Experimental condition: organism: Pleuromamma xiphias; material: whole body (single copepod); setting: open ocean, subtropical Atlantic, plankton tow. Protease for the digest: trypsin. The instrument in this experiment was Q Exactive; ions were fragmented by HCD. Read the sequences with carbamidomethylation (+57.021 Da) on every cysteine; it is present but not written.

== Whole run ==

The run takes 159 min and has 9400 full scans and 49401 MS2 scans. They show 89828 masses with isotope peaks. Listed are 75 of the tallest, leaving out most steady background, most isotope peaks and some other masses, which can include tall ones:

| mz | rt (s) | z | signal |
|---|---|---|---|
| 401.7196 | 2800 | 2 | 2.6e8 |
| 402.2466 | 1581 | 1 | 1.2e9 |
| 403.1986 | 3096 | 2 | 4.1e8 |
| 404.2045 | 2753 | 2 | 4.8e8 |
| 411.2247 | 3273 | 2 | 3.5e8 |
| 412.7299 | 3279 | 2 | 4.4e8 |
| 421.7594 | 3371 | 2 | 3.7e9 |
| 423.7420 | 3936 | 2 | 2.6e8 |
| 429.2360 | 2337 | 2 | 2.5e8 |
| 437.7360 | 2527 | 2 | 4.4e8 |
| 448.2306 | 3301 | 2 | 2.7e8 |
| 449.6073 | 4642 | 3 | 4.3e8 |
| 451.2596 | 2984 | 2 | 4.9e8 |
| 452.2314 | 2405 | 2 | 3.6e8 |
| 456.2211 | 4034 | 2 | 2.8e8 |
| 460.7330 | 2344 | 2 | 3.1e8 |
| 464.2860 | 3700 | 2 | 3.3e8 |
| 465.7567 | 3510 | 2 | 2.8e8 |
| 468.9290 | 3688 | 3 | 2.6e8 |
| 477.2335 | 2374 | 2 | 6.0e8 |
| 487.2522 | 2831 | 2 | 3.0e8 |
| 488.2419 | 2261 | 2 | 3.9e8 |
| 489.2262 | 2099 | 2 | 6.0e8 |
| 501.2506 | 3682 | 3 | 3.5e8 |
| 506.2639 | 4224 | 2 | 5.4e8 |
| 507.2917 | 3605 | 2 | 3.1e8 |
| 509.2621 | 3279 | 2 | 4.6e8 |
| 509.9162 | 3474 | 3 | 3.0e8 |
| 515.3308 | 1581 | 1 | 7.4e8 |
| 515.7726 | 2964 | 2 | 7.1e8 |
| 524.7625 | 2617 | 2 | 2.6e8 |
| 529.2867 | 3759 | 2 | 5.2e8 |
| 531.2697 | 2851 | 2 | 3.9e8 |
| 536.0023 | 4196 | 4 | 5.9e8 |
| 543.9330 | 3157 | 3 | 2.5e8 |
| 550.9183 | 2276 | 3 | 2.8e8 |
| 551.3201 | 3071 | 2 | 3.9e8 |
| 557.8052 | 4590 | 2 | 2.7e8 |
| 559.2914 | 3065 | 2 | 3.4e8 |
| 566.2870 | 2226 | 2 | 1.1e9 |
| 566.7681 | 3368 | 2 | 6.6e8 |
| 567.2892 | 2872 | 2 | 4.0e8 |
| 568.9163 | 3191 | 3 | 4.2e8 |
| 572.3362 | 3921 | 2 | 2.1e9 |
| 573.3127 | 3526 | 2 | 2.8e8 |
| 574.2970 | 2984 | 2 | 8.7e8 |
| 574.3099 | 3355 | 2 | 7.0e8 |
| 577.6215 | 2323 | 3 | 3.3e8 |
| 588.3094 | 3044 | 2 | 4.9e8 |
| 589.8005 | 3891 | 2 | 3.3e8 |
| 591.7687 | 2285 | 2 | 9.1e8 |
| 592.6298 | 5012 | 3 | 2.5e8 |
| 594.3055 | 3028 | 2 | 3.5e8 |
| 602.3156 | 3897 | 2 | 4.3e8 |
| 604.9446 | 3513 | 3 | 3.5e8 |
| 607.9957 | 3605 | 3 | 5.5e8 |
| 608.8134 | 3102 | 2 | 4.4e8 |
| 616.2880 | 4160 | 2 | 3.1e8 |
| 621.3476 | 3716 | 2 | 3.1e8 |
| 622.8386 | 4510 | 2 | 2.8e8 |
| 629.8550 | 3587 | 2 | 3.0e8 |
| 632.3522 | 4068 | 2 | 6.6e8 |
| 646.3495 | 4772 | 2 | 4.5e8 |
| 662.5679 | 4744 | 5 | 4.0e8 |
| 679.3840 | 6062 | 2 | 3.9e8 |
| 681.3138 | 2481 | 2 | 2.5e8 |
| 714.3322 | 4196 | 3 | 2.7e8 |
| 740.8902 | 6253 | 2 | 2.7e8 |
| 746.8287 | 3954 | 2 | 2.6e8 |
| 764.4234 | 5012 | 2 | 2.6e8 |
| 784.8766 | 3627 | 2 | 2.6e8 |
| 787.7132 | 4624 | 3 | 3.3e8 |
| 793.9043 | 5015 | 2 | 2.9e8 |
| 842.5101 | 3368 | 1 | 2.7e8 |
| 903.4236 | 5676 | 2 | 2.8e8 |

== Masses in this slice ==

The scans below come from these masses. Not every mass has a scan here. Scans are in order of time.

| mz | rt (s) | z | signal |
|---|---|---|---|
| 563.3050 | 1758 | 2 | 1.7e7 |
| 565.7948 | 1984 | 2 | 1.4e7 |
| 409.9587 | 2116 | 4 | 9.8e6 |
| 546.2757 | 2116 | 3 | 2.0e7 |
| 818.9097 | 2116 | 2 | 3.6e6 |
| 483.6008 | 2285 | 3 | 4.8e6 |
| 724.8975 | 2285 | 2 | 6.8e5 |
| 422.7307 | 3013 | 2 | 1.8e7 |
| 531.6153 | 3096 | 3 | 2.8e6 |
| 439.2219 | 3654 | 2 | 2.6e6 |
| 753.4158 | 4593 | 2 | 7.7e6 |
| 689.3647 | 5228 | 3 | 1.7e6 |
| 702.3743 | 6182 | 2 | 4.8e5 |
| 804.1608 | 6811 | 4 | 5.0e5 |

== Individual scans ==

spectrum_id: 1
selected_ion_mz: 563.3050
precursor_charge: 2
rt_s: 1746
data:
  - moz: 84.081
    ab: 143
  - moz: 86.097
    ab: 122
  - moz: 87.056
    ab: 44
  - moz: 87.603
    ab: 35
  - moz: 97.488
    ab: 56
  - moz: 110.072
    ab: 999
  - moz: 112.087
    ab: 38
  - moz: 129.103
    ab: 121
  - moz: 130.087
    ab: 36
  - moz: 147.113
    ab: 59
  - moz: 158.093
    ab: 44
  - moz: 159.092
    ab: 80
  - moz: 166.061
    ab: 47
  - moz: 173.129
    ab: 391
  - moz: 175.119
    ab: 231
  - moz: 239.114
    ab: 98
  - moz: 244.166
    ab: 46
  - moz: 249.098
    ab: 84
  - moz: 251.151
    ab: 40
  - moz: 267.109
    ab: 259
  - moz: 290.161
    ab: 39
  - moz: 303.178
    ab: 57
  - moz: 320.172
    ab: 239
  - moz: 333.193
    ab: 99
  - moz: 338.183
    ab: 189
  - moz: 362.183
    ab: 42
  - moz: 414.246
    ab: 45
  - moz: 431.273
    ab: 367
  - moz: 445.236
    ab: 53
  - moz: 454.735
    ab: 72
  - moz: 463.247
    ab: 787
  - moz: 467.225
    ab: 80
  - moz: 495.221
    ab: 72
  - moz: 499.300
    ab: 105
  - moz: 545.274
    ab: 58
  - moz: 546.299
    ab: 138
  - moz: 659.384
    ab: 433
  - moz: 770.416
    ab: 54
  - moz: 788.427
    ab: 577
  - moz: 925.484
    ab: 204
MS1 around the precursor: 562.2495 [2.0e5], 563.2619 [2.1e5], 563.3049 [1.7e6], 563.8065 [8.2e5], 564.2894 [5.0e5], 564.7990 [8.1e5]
Fragment matches:
y1	175.119
y2	303.178
y3	431.273
y4	546.299
y5	659.384
y6	788.427
y7	925.484
y7(2+)	463.247
b3	338.183
b4	467.225
y1-NH3	158.093
y3-NH3	414.246
y6-H2O	770.416
y7-NH3(2+)	454.735
b3-H2O	320.172
a2	173.129
int HE-CO	239.114
int HE-H2O	249.098
int IH	251.151
int HE	267.109
int HELD	495.221
imm(K-NH3)	84.081
imm(L/I)	86.097
imm(H)	110.072
imm(R-NH3)	112.087
Proposed peptides:
1. SIHELDKQR [almost certain]

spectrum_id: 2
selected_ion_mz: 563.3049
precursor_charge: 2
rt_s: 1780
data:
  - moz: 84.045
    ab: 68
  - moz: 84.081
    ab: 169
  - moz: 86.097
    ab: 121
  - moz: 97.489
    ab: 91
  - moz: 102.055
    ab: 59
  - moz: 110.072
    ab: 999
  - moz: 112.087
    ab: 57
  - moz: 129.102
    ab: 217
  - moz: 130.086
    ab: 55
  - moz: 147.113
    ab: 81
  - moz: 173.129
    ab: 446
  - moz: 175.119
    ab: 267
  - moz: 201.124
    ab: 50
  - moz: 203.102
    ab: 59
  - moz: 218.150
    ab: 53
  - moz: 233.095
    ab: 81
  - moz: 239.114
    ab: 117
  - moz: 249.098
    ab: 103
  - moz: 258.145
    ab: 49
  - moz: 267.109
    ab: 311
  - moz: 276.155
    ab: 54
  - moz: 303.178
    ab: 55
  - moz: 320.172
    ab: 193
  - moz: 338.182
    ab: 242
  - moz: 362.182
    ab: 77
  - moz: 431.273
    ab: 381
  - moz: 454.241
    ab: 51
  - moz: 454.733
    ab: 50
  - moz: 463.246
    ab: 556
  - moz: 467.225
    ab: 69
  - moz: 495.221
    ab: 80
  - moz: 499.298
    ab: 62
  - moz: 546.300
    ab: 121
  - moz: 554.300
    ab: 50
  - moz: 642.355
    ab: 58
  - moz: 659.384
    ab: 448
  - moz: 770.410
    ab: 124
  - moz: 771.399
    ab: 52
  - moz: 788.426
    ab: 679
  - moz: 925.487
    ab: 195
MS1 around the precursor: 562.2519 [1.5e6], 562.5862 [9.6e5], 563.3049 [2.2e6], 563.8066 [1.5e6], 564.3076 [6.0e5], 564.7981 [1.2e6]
The same precursor as scan 1. Shared peaks include that scan's y1, y2, y3, y4, y5, y6, y7 and y7(2+).
Fragment matches:
y1	175.119
y2	303.178
y3	431.273
y4	546.300
y5	659.384
y6	788.426
y7	925.487
y7(2+)	463.246
b2	201.124
b3	338.182
b4	467.225
y5-NH3	642.355
y6-H2O	770.410
y6-NH3	771.399
y7-H2O(2+)	454.241
y7-NH3(2+)	454.733
b3-H2O	320.172
a2	173.129
parent-H2O(2+)	554.300
int HE-CO	239.114
int HE-H2O	249.098
int HE	267.109
int HELD	495.221
imm(E-H2O)	84.045
imm(K-NH3)	84.081
imm(L/I)	86.097
imm(E)	102.055
imm(H)	110.072
imm(R-NH3)	112.087
Proposed peptides:
1. SIHELDKQR [almost certain]

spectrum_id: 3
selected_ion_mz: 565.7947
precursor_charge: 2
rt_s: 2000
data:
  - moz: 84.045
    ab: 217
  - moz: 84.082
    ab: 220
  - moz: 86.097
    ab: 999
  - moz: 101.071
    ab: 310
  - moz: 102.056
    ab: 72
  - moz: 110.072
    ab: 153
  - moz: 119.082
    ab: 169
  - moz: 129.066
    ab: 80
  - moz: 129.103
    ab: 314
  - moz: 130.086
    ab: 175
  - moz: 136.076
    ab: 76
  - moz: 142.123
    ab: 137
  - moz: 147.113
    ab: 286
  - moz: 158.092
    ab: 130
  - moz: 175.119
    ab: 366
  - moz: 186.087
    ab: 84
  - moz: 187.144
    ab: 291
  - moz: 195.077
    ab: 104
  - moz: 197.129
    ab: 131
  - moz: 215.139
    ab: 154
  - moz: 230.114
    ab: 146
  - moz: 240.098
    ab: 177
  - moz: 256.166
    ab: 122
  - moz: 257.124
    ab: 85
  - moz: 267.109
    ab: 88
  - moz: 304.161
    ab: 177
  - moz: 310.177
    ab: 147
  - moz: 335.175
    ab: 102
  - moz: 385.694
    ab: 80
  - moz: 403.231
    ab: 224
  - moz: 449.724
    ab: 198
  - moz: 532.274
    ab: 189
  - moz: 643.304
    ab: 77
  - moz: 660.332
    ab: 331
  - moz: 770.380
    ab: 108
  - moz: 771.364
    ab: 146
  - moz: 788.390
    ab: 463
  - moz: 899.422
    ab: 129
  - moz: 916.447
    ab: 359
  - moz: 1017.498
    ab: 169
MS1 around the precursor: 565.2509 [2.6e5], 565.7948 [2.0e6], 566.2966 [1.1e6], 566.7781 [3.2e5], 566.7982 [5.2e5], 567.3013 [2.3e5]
Fragment matches:
y1	175.119
y2	304.161
y3	403.231
y4	532.274
y5	660.332
y6	788.390
y7	916.447
y8	1017.498
b2	215.139
y1-NH3	158.092
y5-NH3	643.304
y6-H2O	770.380
y6-NH3	771.364
y6-H2O(2+)	385.694
y7-NH3	899.422
y7-H2O(2+)	449.724
b2-H2O	197.129
a2	187.144
int TQ	230.114
int QQ	257.124
imm(E-H2O)	84.045
imm(L/I)	86.097
imm(Q)	101.071
imm(E)	102.056
Proposed peptides:
1. ITQQQEVER [almost certain]

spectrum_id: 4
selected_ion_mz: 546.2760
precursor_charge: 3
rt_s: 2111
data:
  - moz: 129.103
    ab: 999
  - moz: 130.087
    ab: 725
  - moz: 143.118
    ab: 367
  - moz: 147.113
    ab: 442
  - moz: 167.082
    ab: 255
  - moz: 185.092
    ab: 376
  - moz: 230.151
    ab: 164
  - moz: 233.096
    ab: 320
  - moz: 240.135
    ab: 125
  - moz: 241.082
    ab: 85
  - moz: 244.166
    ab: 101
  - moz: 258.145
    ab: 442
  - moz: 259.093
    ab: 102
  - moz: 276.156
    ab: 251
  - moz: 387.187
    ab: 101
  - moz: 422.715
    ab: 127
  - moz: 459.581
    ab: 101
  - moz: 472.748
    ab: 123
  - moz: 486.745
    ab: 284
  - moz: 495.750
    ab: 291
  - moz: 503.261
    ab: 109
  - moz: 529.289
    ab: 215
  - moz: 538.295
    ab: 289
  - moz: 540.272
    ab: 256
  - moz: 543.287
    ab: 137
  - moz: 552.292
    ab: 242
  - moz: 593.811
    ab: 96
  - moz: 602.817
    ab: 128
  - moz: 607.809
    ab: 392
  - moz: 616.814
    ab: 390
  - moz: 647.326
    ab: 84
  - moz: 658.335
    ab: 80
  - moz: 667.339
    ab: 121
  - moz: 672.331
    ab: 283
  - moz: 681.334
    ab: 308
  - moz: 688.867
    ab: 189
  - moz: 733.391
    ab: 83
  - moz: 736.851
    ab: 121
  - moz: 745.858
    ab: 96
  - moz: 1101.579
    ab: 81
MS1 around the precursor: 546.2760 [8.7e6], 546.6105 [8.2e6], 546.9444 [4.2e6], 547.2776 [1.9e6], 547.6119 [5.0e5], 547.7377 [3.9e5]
Fragment matches:
y1	147.113
y2	276.156
y5	647.326
y11(2+)	688.867
y11(3+)	459.581
y12(3+)	503.261
b6	733.391
b8(2+)	495.750
b9(2+)	552.292
b10(2+)	616.814
b11(2+)	681.334
b12(2+)	745.858
y1-H2O	129.103
y1-NH3	130.087
y2-H2O	258.145
y3-H2O	387.187
b7-H2O(2+)	422.715
b8-H2O(2+)	486.745
b9-H2O(2+)	543.287
b10-H2O(2+)	607.809
b11-H2O(2+)	672.331
b12-H2O(2+)	736.851
a2	233.096
parent-H2O(3+)	540.272
int TK	230.151
int EE-H2O	241.082
int TK(+14.02)	244.166
int EE	259.093
Proposed peptides:
1. EMTKTK(+14.02)EQLEEEK [about even]
2. EMTK(+14.02)TKEQLEEEK [less likely]
3. EMTKTKE(+14.02)QLEEEK [less likely]

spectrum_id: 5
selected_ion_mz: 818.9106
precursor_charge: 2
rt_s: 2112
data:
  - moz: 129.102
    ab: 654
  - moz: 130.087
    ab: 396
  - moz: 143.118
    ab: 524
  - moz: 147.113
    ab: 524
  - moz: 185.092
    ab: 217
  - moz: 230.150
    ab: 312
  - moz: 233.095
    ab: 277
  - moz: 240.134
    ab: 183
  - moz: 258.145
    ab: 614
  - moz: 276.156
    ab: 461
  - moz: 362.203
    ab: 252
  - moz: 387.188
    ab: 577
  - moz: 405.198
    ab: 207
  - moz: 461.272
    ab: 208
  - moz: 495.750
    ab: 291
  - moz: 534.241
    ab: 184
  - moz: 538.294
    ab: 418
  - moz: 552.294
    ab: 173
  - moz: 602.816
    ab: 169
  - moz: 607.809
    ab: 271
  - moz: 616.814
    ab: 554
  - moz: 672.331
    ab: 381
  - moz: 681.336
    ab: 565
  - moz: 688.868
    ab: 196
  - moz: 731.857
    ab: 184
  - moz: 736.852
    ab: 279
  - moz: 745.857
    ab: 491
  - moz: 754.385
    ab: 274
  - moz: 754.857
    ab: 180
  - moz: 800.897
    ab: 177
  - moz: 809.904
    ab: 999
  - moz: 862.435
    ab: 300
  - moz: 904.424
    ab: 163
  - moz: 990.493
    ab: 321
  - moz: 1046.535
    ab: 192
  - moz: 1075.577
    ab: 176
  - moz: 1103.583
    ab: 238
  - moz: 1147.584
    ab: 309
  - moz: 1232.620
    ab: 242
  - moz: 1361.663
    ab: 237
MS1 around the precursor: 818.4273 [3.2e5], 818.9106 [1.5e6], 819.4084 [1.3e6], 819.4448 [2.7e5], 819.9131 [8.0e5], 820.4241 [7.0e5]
Fragment matches:
y1	147.113
y2	276.156
y3	405.198
y4	534.241
y7	904.424
y8	1046.535
y9	1147.584
y11(2+)	688.868
y12(2+)	754.385
b7	862.435
b8	990.493
b8(2+)	495.750
b9	1103.583
b9(2+)	552.294
b10	1232.620
b10(2+)	616.814
b11	1361.663
b11(2+)	681.336
b12(2+)	745.857
y1-H2O	129.102
y1-NH3	130.087
y2-H2O	258.145
y3-H2O	387.188
b10-H2O(2+)	607.809
b11-H2O(2+)	672.331
b12-H2O(2+)	736.852
a2	233.095
a9	1075.577
parent-H2O(2+)	809.904
int TK	230.150
Proposed peptides:
1. EMTKTK(+14.02)EQLEEEK [highly likely]

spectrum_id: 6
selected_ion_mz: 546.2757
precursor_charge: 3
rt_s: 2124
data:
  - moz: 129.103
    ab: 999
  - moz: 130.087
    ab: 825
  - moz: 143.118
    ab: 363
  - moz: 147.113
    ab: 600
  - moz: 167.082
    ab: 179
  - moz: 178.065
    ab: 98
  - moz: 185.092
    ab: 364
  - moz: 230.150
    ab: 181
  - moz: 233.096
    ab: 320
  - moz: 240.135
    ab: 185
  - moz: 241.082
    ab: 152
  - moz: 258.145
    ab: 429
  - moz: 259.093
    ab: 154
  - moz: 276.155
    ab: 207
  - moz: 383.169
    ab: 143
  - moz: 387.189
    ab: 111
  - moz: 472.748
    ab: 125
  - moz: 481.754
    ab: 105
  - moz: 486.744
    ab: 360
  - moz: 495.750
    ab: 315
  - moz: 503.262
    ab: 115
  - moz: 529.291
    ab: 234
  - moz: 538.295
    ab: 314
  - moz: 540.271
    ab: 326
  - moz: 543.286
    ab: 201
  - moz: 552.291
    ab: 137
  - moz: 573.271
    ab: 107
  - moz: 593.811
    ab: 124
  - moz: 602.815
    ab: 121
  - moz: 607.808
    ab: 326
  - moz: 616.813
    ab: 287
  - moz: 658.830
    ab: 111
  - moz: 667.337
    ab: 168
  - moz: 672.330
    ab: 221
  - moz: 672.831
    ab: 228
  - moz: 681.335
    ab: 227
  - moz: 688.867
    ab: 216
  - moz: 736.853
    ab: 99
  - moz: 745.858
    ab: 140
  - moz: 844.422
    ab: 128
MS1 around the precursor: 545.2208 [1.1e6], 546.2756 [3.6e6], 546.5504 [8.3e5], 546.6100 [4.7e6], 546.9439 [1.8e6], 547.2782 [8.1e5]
Same neutral mass as scan 5, in a different charge state and at about the same time. A modification may sit on another residue here, which would move the fragments between the two sites. Recurring here: scan 5's b8(2+), b9(2+), b10(2+), b11(2+), b12(2+), y1, y2 and y11(2+).
Fragment matches:
y1	147.113
y2	276.155
y11(2+)	688.867
y12(3+)	503.262
b8(2+)	495.750
b9(2+)	552.291
b10(2+)	616.813
b11(2+)	681.335
b12(2+)	745.858
y1-H2O	129.103
y1-NH3	130.087
y2-H2O	258.145
y3-H2O	387.189
b5-H2O	573.271
b7-H2O	844.422
b8-H2O(2+)	486.744
b9-H2O(2+)	543.286
b10-H2O(2+)	607.808
b11-H2O(2+)	672.330
b12-H2O(2+)	736.853
a2	233.096
parent-H2O(3+)	540.271
int TK	230.150
int EE-H2O	241.082
int EE	259.093
b11-H2O(2+) 13C	672.831
Proposed peptides:
1. EMTKTKE(+14.02)QLEEEK [about even]
2. EMTKTK(+14.02)EQLEEEK [less likely]

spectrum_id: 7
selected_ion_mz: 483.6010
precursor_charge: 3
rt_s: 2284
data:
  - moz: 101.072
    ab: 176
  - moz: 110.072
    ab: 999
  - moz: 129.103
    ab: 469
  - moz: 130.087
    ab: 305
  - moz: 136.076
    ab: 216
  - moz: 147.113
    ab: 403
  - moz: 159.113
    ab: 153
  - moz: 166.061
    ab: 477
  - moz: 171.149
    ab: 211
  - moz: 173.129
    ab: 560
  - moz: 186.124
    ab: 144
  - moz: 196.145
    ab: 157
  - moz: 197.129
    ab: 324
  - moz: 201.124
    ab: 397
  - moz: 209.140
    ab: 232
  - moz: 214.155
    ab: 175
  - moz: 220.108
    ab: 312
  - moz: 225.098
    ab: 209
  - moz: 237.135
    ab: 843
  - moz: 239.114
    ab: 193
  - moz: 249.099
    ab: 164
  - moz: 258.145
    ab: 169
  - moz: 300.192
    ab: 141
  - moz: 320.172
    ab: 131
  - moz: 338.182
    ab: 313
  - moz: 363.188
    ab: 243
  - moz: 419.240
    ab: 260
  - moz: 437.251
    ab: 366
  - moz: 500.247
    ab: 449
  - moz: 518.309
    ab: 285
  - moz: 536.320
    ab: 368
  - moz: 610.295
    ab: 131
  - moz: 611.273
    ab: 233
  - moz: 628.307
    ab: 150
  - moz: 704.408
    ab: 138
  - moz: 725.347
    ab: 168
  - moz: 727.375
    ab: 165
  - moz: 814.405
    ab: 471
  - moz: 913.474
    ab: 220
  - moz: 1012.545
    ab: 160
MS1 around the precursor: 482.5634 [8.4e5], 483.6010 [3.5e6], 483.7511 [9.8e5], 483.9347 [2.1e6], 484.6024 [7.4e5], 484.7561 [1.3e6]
Fragment matches:
y1	147.113
y3	363.188
y4	500.247
y5	628.307
y6	727.375
y7	814.405
y8	913.474
y9	1012.545
b2	237.135
b3	338.182
b4	437.251
b5	536.320
y1-H2O	129.103
y1-NH3	130.087
y2-H2O	258.145
y5-H2O	610.295
y5-NH3	611.273
b3-H2O	320.172
b4-H2O	419.240
b5-H2O	518.309
b7-H2O	704.408
a2	209.140
int TV-CO	173.129
int TV	201.124
int HS	225.098
int HT	239.114
int TVV	300.192
imm(Q)	101.072
imm(H)	110.072
Proposed peptides:
1. VHTVVVSVQHSEK [almost certain]

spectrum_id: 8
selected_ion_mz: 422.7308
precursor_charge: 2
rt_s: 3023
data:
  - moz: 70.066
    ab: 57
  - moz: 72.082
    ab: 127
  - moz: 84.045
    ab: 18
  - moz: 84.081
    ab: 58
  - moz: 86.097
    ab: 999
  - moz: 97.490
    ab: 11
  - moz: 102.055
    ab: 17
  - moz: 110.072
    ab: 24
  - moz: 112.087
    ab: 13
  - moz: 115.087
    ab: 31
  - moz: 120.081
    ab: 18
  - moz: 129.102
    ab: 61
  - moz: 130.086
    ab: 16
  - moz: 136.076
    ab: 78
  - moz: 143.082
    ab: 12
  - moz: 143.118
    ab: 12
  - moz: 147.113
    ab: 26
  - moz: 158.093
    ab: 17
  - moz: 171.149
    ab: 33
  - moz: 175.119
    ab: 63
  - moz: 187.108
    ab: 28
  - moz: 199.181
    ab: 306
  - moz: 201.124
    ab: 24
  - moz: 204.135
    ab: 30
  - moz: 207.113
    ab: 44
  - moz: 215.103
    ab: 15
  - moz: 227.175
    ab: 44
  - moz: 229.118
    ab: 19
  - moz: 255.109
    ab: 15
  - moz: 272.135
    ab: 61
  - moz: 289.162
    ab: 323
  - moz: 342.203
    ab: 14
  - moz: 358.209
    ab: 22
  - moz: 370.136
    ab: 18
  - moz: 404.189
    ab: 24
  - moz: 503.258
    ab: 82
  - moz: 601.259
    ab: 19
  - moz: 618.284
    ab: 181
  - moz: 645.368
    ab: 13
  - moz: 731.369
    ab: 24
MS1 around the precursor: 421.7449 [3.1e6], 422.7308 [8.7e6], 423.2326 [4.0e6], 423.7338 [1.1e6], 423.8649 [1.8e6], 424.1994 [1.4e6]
Fragment matches:
y1	175.119
y2	289.162
y3	404.189
y4	503.258
y5	618.284
y6	731.369
b2	227.175
b3	342.203
y1-NH3	158.093
y2-NH3	272.135
y5-NH3	601.259
a2	199.181
int DV-CO	187.108
int LD-CO	201.124
int DV	215.103
int LD	229.118
imm(V)	72.082
imm(L/I)	86.097
imm(R-NH3)	112.087
Proposed peptides:
1. LLDVDNR [highly likely]

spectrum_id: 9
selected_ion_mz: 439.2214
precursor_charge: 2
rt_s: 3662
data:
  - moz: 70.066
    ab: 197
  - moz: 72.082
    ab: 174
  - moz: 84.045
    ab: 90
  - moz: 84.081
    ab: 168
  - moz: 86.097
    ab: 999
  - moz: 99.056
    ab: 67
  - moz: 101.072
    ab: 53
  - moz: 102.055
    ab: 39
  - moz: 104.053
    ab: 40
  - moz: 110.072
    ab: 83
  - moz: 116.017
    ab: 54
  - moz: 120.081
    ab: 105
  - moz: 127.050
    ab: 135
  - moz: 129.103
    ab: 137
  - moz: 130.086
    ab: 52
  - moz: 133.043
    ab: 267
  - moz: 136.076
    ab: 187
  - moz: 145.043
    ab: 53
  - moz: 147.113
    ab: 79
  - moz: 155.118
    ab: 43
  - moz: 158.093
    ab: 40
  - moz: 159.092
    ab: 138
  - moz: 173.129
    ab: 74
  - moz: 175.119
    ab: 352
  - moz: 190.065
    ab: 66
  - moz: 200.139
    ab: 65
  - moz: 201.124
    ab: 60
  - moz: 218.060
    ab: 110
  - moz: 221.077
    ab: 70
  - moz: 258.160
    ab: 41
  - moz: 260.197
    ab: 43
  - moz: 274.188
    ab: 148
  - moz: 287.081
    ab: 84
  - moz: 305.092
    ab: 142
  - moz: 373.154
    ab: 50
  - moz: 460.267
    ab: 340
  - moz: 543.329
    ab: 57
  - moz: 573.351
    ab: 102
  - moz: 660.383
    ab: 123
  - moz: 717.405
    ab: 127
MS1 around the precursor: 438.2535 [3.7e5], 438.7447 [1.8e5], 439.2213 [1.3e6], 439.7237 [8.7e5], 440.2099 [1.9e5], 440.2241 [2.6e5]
Fragment matches:
y1	175.119
y2	274.188
y3	460.267
y4	573.351
y5	660.383
y6	717.405
b2	218.060
b3	305.092
y1-NH3	158.093
b3-H2O	287.081
a1	133.043
a2	190.065
int SI-CO	173.129
int SI	201.124
imm(V)	72.082
imm(L/I)	86.097
imm(W)	159.092
Proposed peptides:
1. CGSIWVR [almost certain]

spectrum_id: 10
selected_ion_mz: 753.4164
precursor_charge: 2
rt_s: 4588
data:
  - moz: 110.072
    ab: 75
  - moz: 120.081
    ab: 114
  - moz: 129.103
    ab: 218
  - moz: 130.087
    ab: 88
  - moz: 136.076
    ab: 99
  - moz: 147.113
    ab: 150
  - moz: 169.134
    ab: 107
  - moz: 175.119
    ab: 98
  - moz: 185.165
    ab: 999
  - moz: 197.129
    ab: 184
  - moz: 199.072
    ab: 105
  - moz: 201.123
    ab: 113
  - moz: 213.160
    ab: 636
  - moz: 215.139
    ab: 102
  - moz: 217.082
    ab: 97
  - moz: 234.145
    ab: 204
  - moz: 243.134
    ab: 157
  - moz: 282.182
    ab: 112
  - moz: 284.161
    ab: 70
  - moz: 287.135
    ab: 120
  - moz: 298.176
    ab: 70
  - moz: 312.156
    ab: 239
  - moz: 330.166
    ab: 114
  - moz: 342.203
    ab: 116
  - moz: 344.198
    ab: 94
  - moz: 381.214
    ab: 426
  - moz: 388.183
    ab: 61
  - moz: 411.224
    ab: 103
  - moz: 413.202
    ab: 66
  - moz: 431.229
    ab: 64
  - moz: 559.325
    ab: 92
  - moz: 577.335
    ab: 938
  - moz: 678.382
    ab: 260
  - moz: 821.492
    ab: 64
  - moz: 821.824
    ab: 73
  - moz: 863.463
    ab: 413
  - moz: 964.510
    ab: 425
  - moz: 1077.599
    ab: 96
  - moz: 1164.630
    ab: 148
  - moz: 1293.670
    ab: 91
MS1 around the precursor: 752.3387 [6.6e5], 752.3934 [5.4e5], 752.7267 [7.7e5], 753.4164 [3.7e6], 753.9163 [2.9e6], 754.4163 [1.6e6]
Fragment matches:
y1	147.113
y2	234.145
y3	381.214
y5	577.335
y6	678.382
y8	863.463
y9	964.510
y10	1077.599
y11	1164.630
y12	1293.670
b2	213.160
b3	342.203
y1-H2O	129.103
y1-NH3	130.087
y5-H2O	559.325
b4-H2O	411.224
a2	185.165
int PV-CO	169.134
int PV	197.129
int ES-H2O	199.072
int SI	201.123
int IT	215.139
int ES	217.082
int LE	243.134
int TGQ	287.135
int TPV	298.176
int LES-H2O	312.156
int LES	330.166
int PVF	344.198
int TGQT	388.183
int PVFS	431.229
imm(F)	120.081
Proposed peptides:
1. VLESITGQTPVFSK [almost certain]

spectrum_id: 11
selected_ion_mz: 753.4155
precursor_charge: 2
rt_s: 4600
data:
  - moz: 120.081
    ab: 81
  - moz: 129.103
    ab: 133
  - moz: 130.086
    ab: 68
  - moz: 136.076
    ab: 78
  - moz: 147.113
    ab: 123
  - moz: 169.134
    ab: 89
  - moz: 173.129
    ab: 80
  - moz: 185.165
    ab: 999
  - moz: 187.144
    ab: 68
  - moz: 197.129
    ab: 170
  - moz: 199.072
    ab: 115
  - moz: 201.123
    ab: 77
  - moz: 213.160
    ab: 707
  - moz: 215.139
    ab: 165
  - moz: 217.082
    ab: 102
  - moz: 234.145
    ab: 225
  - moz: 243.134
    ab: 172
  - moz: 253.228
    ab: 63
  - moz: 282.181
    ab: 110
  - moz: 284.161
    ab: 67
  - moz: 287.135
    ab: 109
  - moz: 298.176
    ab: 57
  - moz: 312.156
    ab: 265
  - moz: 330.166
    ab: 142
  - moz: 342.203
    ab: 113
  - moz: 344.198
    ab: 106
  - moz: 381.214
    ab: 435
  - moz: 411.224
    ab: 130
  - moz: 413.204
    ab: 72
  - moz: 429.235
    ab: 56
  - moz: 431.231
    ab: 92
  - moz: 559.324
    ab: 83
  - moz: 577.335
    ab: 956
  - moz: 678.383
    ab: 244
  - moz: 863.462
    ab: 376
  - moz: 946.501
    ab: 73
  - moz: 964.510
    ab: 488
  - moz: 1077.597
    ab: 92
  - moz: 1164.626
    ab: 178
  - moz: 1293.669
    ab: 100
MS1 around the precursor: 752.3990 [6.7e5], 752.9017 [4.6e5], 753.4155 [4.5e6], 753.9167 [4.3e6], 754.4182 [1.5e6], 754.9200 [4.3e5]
The same precursor as scan 10 and at about the same time. Shared peaks include that scan's y3, y5, y6, y8, y9, y10, y11 and y12.
Fragment matches:
y1	147.113
y2	234.145
y3	381.214
y5	577.335
y6	678.383
y8	863.462
y9	964.510
y10	1077.597
y11	1164.626
y12	1293.669
b2	213.160
b3	342.203
b4	429.235
y1-H2O	129.103
y1-NH3	130.086
y5-H2O	559.324
y9-H2O	946.501
b4-H2O	411.224
a2	185.165
int PV-CO	169.134
int SI-CO	173.129
int IT-CO	187.144
int PV	197.129
int ES-H2O	199.072
int SI	201.123
int IT	215.139
int ES	217.082
int LE	243.134
int TGQ	287.135
int TPV	298.176
int LES-H2O	312.156
int LES	330.166
int PVF	344.198
int PVFS	431.231
imm(F)	120.081
Proposed peptides:
1. VLESITGQTPVFSK [almost certain]

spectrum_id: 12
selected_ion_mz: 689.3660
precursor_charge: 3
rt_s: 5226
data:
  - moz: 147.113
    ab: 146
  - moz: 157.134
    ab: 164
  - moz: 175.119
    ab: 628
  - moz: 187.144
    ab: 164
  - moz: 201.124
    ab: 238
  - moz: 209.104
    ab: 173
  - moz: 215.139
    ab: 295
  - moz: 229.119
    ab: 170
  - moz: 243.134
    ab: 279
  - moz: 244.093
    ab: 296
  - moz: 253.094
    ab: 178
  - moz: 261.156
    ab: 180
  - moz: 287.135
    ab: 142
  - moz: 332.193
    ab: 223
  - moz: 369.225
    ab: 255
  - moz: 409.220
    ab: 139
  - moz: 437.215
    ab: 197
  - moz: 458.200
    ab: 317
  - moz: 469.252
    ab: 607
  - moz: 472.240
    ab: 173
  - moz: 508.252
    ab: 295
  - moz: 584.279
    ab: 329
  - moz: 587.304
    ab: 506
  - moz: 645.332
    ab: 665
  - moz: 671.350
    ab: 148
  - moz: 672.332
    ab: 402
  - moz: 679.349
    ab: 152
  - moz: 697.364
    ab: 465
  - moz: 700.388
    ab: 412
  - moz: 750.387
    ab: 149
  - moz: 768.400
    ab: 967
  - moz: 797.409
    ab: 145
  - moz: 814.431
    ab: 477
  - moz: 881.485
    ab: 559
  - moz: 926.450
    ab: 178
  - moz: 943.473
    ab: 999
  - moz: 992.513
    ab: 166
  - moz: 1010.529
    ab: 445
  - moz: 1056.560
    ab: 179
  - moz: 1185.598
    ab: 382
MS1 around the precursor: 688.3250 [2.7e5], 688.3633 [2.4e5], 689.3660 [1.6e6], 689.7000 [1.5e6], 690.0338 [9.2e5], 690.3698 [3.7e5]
Fragment matches: nothing assigned
Proposed peptides: unidentified

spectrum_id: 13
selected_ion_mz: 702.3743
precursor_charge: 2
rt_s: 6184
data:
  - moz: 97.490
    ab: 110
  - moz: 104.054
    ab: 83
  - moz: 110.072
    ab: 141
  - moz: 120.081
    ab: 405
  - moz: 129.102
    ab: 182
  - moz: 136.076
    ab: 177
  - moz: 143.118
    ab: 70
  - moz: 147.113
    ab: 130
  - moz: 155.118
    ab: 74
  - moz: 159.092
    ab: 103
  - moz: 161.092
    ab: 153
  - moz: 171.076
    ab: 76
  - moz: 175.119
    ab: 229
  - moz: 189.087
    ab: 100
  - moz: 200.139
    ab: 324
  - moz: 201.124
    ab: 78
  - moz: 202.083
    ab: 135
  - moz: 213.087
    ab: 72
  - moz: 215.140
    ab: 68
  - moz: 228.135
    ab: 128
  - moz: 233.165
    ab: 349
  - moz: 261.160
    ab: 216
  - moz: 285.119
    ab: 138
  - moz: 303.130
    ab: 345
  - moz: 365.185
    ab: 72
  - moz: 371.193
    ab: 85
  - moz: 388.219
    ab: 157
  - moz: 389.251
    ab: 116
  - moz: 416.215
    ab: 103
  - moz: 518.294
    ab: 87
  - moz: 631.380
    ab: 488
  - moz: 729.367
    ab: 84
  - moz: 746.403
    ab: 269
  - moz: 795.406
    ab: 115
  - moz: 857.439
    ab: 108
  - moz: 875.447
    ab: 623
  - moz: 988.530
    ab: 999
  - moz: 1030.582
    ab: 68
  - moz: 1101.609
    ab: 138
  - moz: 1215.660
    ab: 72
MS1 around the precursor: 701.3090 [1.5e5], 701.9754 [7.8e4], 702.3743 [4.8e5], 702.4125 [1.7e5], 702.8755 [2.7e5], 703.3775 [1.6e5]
Fragment matches:
y1	175.119
y3	389.251
y4	518.294
y5	631.380
y6	746.403
y7	875.447
y8	988.530
y9	1101.609
y10	1215.660
b2	189.087
b3	303.130
b4	416.215
y7-H2O	857.439
b2-H2O	171.076
b3-H2O	285.119
a2	161.092
a4	388.219
int NI-CO	200.139
int SN	202.083
int TL	215.140
int NI	228.135
Proposed peptides:
1. TSNILEDLETLR [almost certain]

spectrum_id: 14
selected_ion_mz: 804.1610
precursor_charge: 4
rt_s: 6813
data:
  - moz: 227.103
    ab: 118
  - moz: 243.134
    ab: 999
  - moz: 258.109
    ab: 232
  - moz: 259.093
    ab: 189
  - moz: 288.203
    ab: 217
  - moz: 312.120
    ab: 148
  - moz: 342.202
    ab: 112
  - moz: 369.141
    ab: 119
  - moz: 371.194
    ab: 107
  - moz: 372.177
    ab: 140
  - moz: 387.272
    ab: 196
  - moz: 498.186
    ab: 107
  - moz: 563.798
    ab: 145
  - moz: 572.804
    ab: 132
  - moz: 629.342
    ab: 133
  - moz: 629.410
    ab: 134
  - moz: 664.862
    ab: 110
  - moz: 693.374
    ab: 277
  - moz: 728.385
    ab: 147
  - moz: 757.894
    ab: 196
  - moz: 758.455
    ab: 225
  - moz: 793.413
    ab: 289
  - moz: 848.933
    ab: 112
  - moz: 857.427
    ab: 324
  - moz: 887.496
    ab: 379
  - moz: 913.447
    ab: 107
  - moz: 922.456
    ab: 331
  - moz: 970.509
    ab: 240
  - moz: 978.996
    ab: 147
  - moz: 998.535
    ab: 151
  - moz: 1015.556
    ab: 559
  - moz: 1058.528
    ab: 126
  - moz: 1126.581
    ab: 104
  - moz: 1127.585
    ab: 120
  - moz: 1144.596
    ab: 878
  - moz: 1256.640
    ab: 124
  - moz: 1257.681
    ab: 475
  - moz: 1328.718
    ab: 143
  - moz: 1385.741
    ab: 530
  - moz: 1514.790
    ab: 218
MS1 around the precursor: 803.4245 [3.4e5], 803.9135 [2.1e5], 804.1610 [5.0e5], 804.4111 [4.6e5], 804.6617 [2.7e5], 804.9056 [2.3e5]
Fragment matches:
y2	288.203
y3	387.272
y5	629.410
y6	758.455
y7	887.496
y8	1015.556
y9	1144.596
y9(2+)	572.804
y10	1257.681
y10(2+)	629.342
y11	1328.718
y11(2+)	664.862
b2	243.134
b3	342.202
b6	728.385
b7	857.427
b8	970.509
y8-NH3	998.535
y9-H2O	1126.581
y9-H2O(2+)	563.798
int EQ	258.109
int EE	259.093
int LEQ	371.194
int EEL	372.177
y9-H2O 13C	1127.585
Proposed peptides:
1. LEVEKEELQ(+0.98)AALEEAEAALEQEENKVLR at M+2 [about even]
2. LEVEKEELQAALEEAEAALEQEENKVLR at M+3 [less likely]

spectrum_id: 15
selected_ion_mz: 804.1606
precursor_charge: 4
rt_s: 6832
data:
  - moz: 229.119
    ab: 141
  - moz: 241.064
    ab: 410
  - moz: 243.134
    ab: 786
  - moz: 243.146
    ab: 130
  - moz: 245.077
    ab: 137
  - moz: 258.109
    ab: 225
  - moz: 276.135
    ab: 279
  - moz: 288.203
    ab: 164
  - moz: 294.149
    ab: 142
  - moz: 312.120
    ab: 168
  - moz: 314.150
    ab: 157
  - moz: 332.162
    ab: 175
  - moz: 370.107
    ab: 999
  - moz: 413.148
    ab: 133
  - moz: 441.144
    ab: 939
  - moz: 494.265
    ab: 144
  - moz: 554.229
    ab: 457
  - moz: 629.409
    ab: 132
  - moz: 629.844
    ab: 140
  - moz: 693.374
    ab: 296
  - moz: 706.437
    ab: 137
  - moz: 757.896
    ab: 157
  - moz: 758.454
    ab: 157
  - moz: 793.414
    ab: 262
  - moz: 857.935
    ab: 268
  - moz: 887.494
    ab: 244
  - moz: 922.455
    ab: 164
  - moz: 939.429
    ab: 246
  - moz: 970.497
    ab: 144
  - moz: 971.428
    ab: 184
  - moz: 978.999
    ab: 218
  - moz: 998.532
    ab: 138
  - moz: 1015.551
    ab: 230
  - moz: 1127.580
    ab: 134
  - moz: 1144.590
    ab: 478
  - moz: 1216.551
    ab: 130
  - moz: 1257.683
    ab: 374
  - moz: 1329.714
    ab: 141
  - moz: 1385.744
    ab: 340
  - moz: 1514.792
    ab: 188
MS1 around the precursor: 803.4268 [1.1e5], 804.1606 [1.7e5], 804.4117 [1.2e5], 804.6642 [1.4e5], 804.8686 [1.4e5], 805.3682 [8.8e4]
Fragment matches:
y2	288.203
y5	629.409
y6	758.454
y7	887.494
y8	1015.551
y9	1144.590
y10	1257.683
b2	243.134
b8	970.497
y8-NH3	998.532
y9-NH3	1127.580
Proposed peptides:
1. LEVEKEELQ(+0.98)AALEEAEAALEQEENKVLR at M+2 [about even]
2. LEVEKEELQAALEEAEAALEQEENKVLR at M+3 [less likely]

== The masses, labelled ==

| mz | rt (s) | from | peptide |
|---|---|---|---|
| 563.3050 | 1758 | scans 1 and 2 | SIHELDKQR |
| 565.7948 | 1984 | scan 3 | ITQQQEVER |
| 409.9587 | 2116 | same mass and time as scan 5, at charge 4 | EMTKTK(+14.02)EQLEEEK |
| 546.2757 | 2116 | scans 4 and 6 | EMTKTKE(+14.02)QLEEEK (site uncertain) |
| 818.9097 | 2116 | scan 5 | EMTKTK(+14.02)EQLEEEK |
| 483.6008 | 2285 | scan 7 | VHTVVVSVQHSEK |
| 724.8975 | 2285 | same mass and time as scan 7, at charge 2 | VHTVVVSVQHSEK |
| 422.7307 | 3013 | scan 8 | LLDVDNR |
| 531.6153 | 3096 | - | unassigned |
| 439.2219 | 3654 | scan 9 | CGSIWVR |
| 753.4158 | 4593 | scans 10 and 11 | VLESITGQTPVFSK |
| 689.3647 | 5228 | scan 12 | unassigned |
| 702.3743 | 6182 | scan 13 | TSNILEDLETLR |
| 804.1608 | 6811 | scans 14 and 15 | LEVEKEELQ(+0.98)AALEEAEAALEQEENKVLR at M+2 (uncertain) |